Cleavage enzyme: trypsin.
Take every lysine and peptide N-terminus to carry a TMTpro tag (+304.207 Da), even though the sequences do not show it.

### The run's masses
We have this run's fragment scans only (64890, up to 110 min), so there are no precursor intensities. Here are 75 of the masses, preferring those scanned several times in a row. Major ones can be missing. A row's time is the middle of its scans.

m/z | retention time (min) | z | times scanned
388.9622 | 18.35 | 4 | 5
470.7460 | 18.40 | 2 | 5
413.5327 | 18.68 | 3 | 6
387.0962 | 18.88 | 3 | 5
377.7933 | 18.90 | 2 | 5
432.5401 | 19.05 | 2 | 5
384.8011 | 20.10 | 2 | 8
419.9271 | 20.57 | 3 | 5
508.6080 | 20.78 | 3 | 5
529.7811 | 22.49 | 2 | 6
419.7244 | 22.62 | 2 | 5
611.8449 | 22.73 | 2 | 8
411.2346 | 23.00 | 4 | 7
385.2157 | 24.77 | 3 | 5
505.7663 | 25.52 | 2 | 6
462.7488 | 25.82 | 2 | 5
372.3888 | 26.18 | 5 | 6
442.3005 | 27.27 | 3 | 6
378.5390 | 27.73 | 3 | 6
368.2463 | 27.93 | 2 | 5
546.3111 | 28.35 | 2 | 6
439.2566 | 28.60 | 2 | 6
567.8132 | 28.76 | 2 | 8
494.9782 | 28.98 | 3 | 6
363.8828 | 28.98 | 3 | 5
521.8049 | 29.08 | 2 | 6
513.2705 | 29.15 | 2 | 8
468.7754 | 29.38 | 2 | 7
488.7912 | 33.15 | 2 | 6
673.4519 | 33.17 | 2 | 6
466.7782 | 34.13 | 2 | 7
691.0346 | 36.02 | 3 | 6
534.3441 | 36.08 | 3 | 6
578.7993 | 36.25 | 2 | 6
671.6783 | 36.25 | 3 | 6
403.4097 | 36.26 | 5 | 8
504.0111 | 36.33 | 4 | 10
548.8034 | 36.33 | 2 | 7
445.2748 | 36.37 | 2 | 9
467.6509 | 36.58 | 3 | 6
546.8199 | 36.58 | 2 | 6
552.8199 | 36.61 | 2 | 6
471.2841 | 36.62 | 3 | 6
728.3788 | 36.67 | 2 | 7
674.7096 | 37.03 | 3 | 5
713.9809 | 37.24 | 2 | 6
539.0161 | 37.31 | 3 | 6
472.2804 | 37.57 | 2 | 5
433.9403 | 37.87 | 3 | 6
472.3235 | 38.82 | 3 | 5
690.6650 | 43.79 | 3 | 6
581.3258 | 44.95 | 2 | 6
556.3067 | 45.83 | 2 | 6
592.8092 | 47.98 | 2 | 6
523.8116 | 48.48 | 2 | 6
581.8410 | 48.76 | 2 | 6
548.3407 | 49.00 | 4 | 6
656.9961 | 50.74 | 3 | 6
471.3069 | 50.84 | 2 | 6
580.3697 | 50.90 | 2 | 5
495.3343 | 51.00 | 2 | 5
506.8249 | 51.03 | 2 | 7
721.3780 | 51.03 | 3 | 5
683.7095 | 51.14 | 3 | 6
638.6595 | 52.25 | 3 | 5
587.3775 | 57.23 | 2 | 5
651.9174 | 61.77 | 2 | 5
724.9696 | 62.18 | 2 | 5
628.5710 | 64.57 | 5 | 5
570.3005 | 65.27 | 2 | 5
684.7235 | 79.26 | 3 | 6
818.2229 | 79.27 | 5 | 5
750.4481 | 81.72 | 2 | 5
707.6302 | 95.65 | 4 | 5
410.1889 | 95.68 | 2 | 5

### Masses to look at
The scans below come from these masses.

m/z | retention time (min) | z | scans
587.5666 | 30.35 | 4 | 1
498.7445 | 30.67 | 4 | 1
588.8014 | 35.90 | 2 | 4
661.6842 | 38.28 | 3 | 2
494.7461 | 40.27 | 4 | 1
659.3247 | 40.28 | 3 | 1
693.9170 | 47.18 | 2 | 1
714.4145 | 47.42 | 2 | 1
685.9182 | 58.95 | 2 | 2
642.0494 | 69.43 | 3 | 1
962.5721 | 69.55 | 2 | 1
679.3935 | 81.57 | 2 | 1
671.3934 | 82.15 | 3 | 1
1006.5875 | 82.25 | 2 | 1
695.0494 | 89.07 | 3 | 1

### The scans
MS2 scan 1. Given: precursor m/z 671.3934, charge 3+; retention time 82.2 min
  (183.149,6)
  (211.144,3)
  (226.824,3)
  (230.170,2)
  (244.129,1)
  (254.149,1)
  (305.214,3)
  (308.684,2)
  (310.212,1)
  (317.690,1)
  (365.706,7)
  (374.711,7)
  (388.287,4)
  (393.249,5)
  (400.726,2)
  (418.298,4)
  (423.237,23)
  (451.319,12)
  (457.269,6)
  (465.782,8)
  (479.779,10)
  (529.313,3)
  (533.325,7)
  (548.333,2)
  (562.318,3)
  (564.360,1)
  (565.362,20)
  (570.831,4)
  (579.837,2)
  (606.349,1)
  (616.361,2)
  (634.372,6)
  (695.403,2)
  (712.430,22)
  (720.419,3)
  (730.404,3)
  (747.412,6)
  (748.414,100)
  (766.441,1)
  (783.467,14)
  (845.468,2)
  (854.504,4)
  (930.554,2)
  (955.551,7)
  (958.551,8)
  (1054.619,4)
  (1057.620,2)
Identified fragments: 451.319 = y1; 565.362 = y2; 712.430 = y3; 783.467 = y4; 854.504 = y5; 955.551 = y6; 1054.619 = y7; 418.298 = b1; 533.325 = b2; 634.372 = b3; 748.414 = b4; 845.468 = b5; 958.551 = b6; 1057.620 = b7; 548.333 = y2-17; 695.403 = y3-17; 766.441 = y4-17; 616.361 = b3-18; 730.404 = b4-18; 720.419 = a4; 930.554 = a6; 183.149 = PI-28 internal; 211.144 = PI internal; 244.129 = TAA internal; 310.212 = PIV internal; 305.214 = cleaved tag
Top candidate: IDTNPIVTAAFNK, 0.99

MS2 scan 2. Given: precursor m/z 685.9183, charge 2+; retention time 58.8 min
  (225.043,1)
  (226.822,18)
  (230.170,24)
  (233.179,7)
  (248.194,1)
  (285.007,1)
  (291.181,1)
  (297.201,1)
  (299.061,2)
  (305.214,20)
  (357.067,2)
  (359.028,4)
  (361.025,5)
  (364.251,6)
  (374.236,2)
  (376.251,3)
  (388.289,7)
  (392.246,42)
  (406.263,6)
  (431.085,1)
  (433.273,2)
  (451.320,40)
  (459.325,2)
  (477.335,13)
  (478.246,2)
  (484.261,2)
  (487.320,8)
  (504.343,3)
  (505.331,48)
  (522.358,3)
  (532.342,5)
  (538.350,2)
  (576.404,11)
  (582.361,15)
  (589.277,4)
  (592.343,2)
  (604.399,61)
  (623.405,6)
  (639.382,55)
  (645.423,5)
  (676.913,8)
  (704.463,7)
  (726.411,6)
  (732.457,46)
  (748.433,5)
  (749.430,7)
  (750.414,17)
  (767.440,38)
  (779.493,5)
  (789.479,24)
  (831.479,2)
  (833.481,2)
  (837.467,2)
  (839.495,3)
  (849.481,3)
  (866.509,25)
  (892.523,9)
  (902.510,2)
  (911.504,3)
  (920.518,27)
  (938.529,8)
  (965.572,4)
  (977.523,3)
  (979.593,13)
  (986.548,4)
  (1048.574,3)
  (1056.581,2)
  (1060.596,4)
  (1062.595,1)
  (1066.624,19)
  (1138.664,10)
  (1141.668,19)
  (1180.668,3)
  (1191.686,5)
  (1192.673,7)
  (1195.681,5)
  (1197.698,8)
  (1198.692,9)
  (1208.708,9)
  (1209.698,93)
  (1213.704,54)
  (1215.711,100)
Identified fragments: 451.320 = y1; 582.361 = y2; 639.382 = y3; 767.440 = y4; 866.509 = y5; 979.593 = y6; 392.246 = b1; 505.331 = b2; 604.399 = b3; 732.457 = b4; 789.479 = b5; 920.518 = b6; 749.430 = y4-18; 750.414 = y4-17; 849.481 = y5-17; 487.320 = b2-18; 902.510 = b6-18; 364.251 = a1; 477.335 = a2; 576.404 = a3; 704.463 = a4; 892.523 = a6; 676.913 = precursor-18^2+; 305.214 = cleaved tag
Top candidate: SLVQGMK, 0.99

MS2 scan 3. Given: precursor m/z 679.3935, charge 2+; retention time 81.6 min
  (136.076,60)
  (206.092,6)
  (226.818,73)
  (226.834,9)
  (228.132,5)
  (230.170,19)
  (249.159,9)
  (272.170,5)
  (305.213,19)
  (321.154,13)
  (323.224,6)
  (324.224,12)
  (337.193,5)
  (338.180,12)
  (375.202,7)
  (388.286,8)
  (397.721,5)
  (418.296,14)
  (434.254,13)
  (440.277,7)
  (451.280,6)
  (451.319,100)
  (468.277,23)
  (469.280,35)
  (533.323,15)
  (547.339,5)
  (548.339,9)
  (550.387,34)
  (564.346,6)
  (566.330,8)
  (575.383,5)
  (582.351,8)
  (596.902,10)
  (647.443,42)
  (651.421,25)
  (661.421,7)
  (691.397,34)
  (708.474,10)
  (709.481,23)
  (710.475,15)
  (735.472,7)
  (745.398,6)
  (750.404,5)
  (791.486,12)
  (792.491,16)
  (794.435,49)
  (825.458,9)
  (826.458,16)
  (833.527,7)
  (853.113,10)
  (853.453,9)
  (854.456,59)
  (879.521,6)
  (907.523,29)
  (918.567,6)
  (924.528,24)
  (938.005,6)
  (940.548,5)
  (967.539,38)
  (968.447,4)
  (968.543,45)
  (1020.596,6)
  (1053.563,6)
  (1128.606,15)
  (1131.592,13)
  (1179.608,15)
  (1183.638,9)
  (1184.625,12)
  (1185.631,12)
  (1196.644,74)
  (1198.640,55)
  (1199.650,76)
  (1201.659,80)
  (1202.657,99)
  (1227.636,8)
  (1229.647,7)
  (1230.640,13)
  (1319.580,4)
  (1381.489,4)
Identified fragments: 338.180 = y2; 564.346 = y4; 825.458 = y6; 924.528 = y7; 434.254 = b1; 533.323 = b2; 794.435 = b4; 907.523 = b5; 1020.596 = b6; 321.154 = y2-17; 879.521 = a5; 136.076 = imm. Y; 305.213 = cleaved tag
Top candidate: EVFNLIYR, 0.90
Probably mixed in: LESGYLYLGSPVK (3+, m/z 678.73): 451.319 = y1; 547.339 = b2; 550.387 = y2; 647.443 = y3; 791.486 = y5; 854.456 = b5; 967.539 = b6

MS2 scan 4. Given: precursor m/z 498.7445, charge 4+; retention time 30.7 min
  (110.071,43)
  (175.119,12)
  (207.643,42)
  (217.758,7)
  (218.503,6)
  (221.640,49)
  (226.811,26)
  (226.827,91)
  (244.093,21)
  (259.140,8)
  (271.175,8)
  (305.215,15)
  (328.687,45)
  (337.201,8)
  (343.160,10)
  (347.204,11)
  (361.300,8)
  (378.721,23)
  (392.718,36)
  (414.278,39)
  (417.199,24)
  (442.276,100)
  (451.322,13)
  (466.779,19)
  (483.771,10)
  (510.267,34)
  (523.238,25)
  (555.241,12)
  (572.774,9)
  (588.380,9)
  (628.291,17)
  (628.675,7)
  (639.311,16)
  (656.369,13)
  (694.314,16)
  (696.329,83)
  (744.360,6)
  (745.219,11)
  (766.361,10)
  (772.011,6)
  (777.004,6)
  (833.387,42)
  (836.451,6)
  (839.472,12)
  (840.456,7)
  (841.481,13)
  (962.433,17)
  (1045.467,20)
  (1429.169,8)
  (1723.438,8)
Identified fragments: 175.119 = y1; 347.204 = y3; 510.267 = y4; 639.311 = y5; 696.329 = y6; 833.387 = y7; 417.199 = y7^2+; 962.433 = y8; 555.241 = y9^2+; 442.276 = b1; 221.640 = b1^2+; 271.175 = b2^2+; 656.369 = b3; 328.687 = b3^2+; 392.718 = b4^2+; 259.140 = y2-17; 1045.467 = y9-64; 523.238 = y9-64^2+; 414.278 = a1; 244.093 = DQ internal; 343.160 = VDQ internal; 110.071 = imm. H; 305.215 = cleaved tag
Top candidate: HVDQVM[+15.9949]EHGEYATR, 0.99

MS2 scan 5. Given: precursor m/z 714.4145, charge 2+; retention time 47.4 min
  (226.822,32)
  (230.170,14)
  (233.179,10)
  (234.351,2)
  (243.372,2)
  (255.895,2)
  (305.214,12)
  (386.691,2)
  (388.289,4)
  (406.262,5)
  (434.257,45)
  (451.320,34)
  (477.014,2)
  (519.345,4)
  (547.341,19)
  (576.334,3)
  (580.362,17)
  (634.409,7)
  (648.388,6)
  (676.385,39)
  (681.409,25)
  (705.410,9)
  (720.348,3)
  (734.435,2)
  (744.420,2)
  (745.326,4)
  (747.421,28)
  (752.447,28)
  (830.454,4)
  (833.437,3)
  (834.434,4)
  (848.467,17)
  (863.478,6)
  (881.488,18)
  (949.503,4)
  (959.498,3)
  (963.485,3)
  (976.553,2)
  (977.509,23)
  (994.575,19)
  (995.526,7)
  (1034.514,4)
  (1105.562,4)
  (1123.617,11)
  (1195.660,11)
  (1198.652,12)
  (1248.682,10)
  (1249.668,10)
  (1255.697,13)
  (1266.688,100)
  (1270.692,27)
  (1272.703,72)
Identified fragments: 451.320 = y1; 580.362 = y2; 681.409 = y3; 752.447 = y4; 881.488 = y5; 994.575 = y6; 434.257 = b1; 547.341 = b2; 676.385 = b3; 747.421 = b4; 848.467 = b5; 977.509 = b6; 734.435 = y4-18; 863.478 = y5-18; 830.454 = b5-18; 959.498 = b6-18; 406.262 = a1; 519.345 = a2; 648.388 = a3; 705.410 = precursor-18^2+; 305.214 = cleaved tag
Top candidate: ELEATEK, 0.99

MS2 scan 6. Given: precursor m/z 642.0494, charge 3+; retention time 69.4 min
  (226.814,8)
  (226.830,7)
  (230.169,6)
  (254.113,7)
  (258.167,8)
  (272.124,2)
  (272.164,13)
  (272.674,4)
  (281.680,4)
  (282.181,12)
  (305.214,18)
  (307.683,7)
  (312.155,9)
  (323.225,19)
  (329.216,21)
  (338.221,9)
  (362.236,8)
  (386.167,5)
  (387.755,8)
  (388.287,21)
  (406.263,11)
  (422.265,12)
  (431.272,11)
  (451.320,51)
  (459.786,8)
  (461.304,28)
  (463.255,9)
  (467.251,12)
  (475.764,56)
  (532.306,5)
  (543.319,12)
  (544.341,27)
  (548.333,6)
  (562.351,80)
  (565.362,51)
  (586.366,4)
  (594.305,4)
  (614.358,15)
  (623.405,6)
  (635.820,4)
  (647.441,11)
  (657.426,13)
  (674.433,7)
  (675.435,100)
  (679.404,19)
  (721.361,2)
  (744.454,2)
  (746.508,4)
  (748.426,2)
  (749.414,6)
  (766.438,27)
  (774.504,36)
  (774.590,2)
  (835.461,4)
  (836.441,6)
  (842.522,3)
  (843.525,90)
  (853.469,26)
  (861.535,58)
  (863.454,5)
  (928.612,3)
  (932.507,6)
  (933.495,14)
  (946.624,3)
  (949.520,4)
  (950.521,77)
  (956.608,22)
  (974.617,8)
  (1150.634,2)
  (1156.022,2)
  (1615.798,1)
Identified fragments: 451.320 = y1; 565.362 = y2; 679.404 = y3; 766.438 = y4; 853.469 = y5; 950.521 = y6; 475.764 = y6^2+; 532.306 = y7^2+; 1150.634 = y8; 362.236 = b1; 461.304 = b2; 562.351 = b3; 675.435 = b4; 774.504 = b5; 861.535 = b6; 974.617 = b7; 548.333 = y2-17; 748.426 = y4-18; 749.414 = y4-17; 835.461 = y5-18; 836.441 = y5-17; 932.507 = y6-18; 933.495 = y6-17; 467.251 = y6-17^2+; 544.341 = b3-18; 657.426 = b4-18; 843.525 = b6-18; 956.608 = b7-18; 647.441 = a4; 746.508 = a5; 946.624 = a7; 254.113 = PSS-18 internal; 272.124 = PSS internal; 386.167 = PSSN internal; 305.214 = cleaved tag
Top candidate: GVTLVSLPSSNNK, 0.99

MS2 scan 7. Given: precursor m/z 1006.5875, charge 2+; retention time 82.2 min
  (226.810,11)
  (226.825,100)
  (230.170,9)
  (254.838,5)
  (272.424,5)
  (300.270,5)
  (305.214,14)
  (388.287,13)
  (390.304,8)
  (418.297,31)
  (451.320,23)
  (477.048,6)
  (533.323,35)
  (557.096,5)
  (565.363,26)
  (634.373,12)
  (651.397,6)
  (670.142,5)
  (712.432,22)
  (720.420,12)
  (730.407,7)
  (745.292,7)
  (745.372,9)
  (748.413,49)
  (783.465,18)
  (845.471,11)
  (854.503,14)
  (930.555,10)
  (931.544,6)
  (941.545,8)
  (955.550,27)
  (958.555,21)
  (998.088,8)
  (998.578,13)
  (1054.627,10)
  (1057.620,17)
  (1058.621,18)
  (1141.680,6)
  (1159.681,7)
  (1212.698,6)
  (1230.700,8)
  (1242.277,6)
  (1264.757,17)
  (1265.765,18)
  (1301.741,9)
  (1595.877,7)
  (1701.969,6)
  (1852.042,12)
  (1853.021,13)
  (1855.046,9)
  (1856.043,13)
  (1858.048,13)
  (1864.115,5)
Same neutral mass as scan 1, at another charge and at about the same time. Recurring here: scan 1's b7, y1, y2, y3, y4, y5, y6 and y7.
Identified fragments: 451.320 = y1; 565.363 = y2; 712.432 = y3; 783.465 = y4; 854.503 = y5; 955.550 = y6; 1054.627 = y7; 1264.757 = y9; 418.297 = b1; 533.323 = b2; 634.373 = b3; 748.413 = b4; 845.471 = b5; 958.555 = b6; 1057.620 = b7; 730.407 = b4-18; 390.304 = a1; 720.420 = a4; 930.555 = a6; 305.214 = cleaved tag; 1058.621 = b7 M+1; 1265.765 = y9 M+1
Top candidate: IDTNPIVTAAFNK, 0.99

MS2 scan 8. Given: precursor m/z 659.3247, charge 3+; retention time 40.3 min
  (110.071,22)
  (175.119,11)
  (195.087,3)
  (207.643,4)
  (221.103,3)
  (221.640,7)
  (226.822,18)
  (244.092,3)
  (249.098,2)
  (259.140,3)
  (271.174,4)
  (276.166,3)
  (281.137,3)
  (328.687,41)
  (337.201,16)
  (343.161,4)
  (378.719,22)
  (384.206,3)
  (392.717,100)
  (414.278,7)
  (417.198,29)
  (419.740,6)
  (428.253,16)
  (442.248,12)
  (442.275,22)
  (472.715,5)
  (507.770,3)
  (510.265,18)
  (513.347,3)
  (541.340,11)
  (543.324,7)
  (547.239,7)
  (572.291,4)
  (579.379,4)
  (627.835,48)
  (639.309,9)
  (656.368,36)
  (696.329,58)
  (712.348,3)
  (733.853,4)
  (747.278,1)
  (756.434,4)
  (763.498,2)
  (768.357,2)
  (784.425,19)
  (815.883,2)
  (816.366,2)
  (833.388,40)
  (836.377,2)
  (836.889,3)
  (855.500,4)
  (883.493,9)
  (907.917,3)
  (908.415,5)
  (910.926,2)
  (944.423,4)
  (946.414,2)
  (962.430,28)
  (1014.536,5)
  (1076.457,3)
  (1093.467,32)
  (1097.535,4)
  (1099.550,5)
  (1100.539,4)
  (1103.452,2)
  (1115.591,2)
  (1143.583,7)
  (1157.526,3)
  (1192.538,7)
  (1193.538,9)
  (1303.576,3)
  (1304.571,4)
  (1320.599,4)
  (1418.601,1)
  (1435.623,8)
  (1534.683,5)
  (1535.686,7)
Compared with scan 4, this peptide measures about 16.00 Da lighter. Recurring here: scan 4's b4^2+, y1, y4, y5, y6, y7, y7^2+ and y8. Shifted by that mass, divided by the ion's charge: that scan's y9^2+ to 547.239.
Identified fragments: 175.119 = y1; 276.166 = y2; 510.265 = y4; 639.309 = y5; 696.329 = y6; 833.388 = y7; 417.198 = y7^2+; 962.430 = y8; 1093.467 = y9; 547.239 = y9^2+; 1192.538 = y10; 1320.599 = y11; 1435.623 = y12; 1534.683 = y13; 442.275 = b1; 221.640 = b1^2+; 541.340 = b2; 271.174 = b2^2+; 656.368 = b3; 328.687 = b3^2+; 784.425 = b4; 392.717 = b4^2+; 883.493 = b5; 442.248 = b5^2+; 1014.536 = b6; 507.770 = b6^2+; 1143.583 = b7; 572.291 = b7^2+; 733.853 = b10^2+; 259.140 = y2-17; 816.366 = y7-17; 944.423 = y8-18; 472.715 = y8-18^2+; 1303.576 = y11-17; 1418.601 = y12-17; 384.206 = b4-17^2+; 414.278 = a1; 513.347 = a2; 756.434 = a4; 855.500 = a5; 195.087 = HG internal; 244.092 = DQ internal; 343.161 = VDQ internal; 110.071 = imm. H; 1193.538 = y10 M+1; 1304.571 = y11-17 M+1; 1535.686 = y13 M+1
Top candidate: HVDQVMEHGEYATR, 0.99

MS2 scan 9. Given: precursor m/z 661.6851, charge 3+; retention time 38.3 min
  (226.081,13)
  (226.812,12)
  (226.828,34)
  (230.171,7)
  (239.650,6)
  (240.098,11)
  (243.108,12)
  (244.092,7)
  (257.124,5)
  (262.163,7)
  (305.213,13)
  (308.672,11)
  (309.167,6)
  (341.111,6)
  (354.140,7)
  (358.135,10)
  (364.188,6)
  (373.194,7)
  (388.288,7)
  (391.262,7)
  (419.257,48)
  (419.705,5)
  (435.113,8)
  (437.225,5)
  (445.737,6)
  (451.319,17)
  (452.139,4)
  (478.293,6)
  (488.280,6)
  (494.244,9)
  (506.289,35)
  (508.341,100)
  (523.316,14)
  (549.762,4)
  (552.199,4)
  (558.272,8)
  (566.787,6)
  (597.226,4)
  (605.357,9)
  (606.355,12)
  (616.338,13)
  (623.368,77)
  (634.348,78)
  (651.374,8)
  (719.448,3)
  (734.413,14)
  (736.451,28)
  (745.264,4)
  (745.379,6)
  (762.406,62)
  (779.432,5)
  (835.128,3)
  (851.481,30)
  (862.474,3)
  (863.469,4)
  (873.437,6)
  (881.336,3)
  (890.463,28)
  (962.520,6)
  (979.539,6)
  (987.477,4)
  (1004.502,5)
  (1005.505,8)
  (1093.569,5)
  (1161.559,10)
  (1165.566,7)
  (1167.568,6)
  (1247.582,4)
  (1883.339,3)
Identified fragments: 451.319 = y1; 508.341 = y2; 623.368 = y3; 736.451 = y4; 851.481 = y5; 979.539 = y6; 419.257 = b1; 506.289 = b2; 634.348 = b3; 762.406 = b4; 890.463 = b5; 1004.502 = b6; 1247.582 = b8; 605.357 = y3-18; 488.280 = b2-18; 616.338 = b3-18; 745.379 = b4-17; 873.437 = b5-17; 987.477 = b6-17; 391.262 = a1; 478.293 = a2; 606.355 = a3; 734.413 = a4; 862.474 = a5; 243.108 = QN internal; 244.092 = QD internal; 257.124 = QQ internal; 358.135 = NQD internal; 305.213 = cleaved tag
Top candidate: NSQQQNQDLS[+27.9949]GK, 0.90

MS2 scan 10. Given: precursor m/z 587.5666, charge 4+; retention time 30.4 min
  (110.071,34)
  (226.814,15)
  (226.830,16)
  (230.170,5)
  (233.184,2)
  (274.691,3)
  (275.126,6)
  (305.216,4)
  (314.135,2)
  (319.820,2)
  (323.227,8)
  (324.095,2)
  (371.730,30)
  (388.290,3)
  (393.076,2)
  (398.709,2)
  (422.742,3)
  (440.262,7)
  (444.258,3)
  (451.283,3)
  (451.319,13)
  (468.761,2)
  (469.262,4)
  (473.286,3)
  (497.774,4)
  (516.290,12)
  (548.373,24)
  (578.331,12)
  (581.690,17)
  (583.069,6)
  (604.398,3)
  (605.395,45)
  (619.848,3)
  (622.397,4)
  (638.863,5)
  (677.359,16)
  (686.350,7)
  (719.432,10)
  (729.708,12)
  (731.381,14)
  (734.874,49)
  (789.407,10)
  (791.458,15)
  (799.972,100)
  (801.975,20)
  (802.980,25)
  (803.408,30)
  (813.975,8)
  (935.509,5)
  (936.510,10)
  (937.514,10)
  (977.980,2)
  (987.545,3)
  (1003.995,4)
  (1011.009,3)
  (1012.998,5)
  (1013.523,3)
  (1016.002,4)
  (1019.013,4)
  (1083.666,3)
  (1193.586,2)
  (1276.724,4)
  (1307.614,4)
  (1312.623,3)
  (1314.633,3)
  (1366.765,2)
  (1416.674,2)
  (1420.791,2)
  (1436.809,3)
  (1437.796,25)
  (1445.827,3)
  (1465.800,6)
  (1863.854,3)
Identified fragments: 451.319 = y1; 548.373 = y2; 274.691 = y2^2+; 605.395 = y3; 371.730 = y4^2+; 440.262 = y5^2+; 497.774 = y6^2+; 619.848 = b6^2+; 677.359 = b7^2+; 734.874 = b8^2+; 803.408 = b9^2+; 583.069 = precursor-18^4+; 110.071 = imm. H; 305.216 = cleaved tag
Top candidate: GGEEEKDDHHGPK, 0.99

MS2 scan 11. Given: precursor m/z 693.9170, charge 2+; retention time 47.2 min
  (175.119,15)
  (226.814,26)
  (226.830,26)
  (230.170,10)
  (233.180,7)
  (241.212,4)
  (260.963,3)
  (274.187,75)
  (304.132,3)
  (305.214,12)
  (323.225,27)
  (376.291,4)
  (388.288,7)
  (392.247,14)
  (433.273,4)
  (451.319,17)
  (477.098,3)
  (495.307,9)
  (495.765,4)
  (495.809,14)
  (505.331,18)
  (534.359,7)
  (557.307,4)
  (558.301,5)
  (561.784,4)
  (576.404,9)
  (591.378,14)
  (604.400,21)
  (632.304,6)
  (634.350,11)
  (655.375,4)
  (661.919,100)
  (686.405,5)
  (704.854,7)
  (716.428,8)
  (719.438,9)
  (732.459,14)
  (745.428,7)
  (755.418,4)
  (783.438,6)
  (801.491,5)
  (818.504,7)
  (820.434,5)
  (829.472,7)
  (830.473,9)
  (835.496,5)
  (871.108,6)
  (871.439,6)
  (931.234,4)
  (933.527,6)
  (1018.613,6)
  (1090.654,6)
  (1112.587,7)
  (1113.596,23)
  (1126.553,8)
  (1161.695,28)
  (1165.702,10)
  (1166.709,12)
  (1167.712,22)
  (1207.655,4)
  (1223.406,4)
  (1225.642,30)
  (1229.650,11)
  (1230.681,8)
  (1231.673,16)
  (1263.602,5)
Relative to scan 2, this peptide measures about 16.00 Da heavier. Shared peaks include scan 2's b1, b2, b3, b4 and y1. Moved by the same mass: scan 2's y3 to 655.375, y4 to 783.438.
Identified fragments: 451.319 = y1; 655.375 = y3; 783.438 = y4; 392.247 = b1; 505.331 = b2; 604.400 = b3; 732.459 = b4; 534.359 = y2-64; 591.378 = y3-64; 719.438 = y4-64; 818.504 = y5-64; 576.404 = a3; 661.919 = precursor-64^2+; 305.214 = cleaved tag
Top candidate: SLVQGM[+15.9949]K, 0.90

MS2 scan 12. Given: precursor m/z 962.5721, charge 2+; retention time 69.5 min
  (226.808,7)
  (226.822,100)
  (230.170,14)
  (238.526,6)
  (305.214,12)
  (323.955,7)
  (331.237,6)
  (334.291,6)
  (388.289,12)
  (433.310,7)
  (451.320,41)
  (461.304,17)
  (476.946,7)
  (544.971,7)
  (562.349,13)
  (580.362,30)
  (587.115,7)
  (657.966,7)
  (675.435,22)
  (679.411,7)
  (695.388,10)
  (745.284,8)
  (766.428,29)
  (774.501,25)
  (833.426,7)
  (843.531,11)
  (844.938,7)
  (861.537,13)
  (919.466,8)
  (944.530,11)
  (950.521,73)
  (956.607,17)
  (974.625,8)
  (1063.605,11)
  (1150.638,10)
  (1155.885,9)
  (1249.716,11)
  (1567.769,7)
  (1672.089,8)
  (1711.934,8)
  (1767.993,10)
Same neutral mass as scan 6, at another charge and at about the same time. Recurring here: that scan's b5, b6, b7, y1, y3, y4, y6 and y8.
Identified fragments: 451.320 = y1; 679.411 = y3; 766.428 = y4; 950.521 = y6; 1063.605 = y7; 1150.638 = y8; 1249.716 = y9; 461.304 = b2; 562.349 = b3; 675.435 = b4; 774.501 = b5; 861.537 = b6; 974.625 = b7; 843.531 = b6-18; 956.607 = b7-18; 433.310 = a2; 305.214 = cleaved tag
Top candidate: GVTLVSLPSSNNK, 0.99

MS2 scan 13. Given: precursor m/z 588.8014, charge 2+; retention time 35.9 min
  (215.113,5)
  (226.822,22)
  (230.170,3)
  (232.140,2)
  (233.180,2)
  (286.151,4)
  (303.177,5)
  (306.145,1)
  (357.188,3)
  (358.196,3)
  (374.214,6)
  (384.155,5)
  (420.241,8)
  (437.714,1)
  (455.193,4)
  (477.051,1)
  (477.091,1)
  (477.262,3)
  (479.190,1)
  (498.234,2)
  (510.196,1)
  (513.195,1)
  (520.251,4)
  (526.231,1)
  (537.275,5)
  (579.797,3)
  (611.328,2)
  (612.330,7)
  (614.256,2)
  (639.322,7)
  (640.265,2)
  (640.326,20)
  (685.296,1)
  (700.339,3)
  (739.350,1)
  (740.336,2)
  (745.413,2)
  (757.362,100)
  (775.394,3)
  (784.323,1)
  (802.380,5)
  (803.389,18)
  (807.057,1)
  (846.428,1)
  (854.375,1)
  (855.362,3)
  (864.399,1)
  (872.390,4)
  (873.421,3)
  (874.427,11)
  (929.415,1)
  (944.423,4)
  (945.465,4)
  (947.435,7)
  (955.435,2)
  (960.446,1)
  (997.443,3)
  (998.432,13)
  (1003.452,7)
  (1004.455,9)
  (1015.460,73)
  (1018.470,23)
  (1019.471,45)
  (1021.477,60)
Identified fragments: 232.140 = y2; 303.177 = y3; 374.214 = y4; 537.275 = y5; 700.339 = y6; 757.362 = y7; 420.241 = b1; 477.262 = b2; 640.326 = b3; 803.389 = b4; 874.427 = b5; 945.465 = b6; 215.113 = y2-17; 286.151 = y3-17; 357.188 = y4-17; 520.251 = y5-17; 740.336 = y7-17; 612.330 = a3; 775.394 = a4; 846.428 = a5; 579.797 = precursor-18^2+; 306.145 = YAA internal; 384.155 = GYY internal; 455.193 = GYYA internal
Top candidate: DGYYAAGR, 0.99

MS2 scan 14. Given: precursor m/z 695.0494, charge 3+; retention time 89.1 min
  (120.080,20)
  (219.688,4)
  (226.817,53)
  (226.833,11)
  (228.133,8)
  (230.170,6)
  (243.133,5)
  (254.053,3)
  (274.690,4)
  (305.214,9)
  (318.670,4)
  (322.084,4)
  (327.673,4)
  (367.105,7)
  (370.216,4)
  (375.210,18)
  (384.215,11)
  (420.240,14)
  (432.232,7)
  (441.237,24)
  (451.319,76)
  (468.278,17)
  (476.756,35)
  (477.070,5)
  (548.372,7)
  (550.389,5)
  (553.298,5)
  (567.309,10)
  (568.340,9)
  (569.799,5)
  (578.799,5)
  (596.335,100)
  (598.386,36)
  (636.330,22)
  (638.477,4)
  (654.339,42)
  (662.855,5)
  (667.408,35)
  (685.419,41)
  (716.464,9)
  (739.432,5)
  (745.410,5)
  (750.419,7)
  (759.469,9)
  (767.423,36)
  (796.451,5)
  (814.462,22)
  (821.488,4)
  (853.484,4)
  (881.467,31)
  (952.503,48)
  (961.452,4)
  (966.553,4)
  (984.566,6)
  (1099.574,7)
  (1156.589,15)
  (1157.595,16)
Identified fragments: 451.319 = y1; 598.386 = y2; 685.419 = y3; 814.462 = y4; 984.566 = y6; 420.240 = b1; 567.309 = b2; 654.339 = b3; 767.423 = b4; 881.467 = b5; 952.503 = b6; 1099.574 = b7; 1156.589 = b8; 667.408 = y3-18; 796.451 = y4-18; 966.553 = y6-18; 636.330 = b3-18; 739.432 = a4; 228.133 = LN internal; 243.133 = LE internal; 120.080 = imm. F; 305.214 = cleaved tag; 1157.595 = b8 M+1
Top candidate: DFSLNAFGLESFK, 0.99

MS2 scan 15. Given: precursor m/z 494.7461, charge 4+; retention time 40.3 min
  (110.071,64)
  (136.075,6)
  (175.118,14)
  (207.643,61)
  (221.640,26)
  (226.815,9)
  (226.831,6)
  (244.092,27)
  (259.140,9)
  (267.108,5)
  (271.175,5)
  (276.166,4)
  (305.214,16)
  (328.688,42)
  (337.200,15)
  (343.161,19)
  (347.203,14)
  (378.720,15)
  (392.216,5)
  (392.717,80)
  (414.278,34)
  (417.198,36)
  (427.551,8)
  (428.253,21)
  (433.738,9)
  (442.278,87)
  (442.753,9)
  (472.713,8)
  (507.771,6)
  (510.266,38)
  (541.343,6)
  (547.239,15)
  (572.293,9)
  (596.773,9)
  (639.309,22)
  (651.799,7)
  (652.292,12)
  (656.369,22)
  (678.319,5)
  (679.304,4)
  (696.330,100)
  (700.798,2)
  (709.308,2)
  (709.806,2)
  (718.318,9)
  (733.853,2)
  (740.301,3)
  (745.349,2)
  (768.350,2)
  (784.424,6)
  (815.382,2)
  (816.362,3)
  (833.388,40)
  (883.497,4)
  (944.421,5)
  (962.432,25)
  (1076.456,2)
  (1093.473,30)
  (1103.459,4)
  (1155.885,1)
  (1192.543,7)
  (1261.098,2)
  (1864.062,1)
Same neutral mass as scan 8, at another charge and at about the same time. The peaks in common include that scan's y5, y6, y7, y7^2+, y8, y9, y9^2+ and y10.
Identified fragments: 175.118 = y1; 276.166 = y2; 347.203 = y3; 510.266 = y4; 639.309 = y5; 696.330 = y6; 833.388 = y7; 417.198 = y7^2+; 962.432 = y8; 1093.473 = y9; 547.239 = y9^2+; 1192.543 = y10; 596.773 = y10^2+; 718.318 = y12^2+; 221.640 = b1^2+; 541.343 = b2; 271.175 = b2^2+; 656.369 = b3; 328.688 = b3^2+; 784.424 = b4; 392.717 = b4^2+; 883.497 = b5; 507.771 = b6^2+; 572.293 = b7^2+; 427.551 = b8^3+; 733.853 = b10^2+; 815.382 = b11^2+; 259.140 = y2-17; 678.319 = y6-18; 679.304 = y6-17; 816.362 = y7-17; 944.421 = y8-18; 472.713 = y8-18^2+; 651.799 = y11-18^2+; 652.292 = y11-17^2+; 709.308 = y12-18^2+; 709.806 = y12-17^2+; 433.738 = b5-17^2+; 414.278 = a1; 244.092 = DQ internal; 267.108 = EH internal; 343.161 = VDQ internal; 110.071 = imm. H; 136.075 = imm. Y; 305.214 = cleaved tag
Top candidate: HVDQVMEHGEYATR, 0.99

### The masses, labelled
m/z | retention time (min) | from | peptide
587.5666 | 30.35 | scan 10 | GGEEEKDDHHGPK
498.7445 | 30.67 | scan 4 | HVDQVM[+15.9949]EHGEYATR
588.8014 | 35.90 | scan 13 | DGYYAAGR
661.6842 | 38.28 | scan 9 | NSQQQNQDLS[+27.9949]GK
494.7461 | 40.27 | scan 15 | HVDQVMEHGEYATR
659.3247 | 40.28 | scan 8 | HVDQVMEHGEYATR
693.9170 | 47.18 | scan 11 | SLVQGM[+15.9949]K
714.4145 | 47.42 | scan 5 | ELEATEK
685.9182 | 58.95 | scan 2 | SLVQGMK
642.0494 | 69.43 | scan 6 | GVTLVSLPSSNNK
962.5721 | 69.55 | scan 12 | GVTLVSLPSSNNK
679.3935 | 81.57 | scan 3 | EVFNLIYR
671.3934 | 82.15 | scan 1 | IDTNPIVTAAFNK
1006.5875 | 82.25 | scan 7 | IDTNPIVTAAFNK
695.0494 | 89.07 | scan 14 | DFSLNAFGLESFK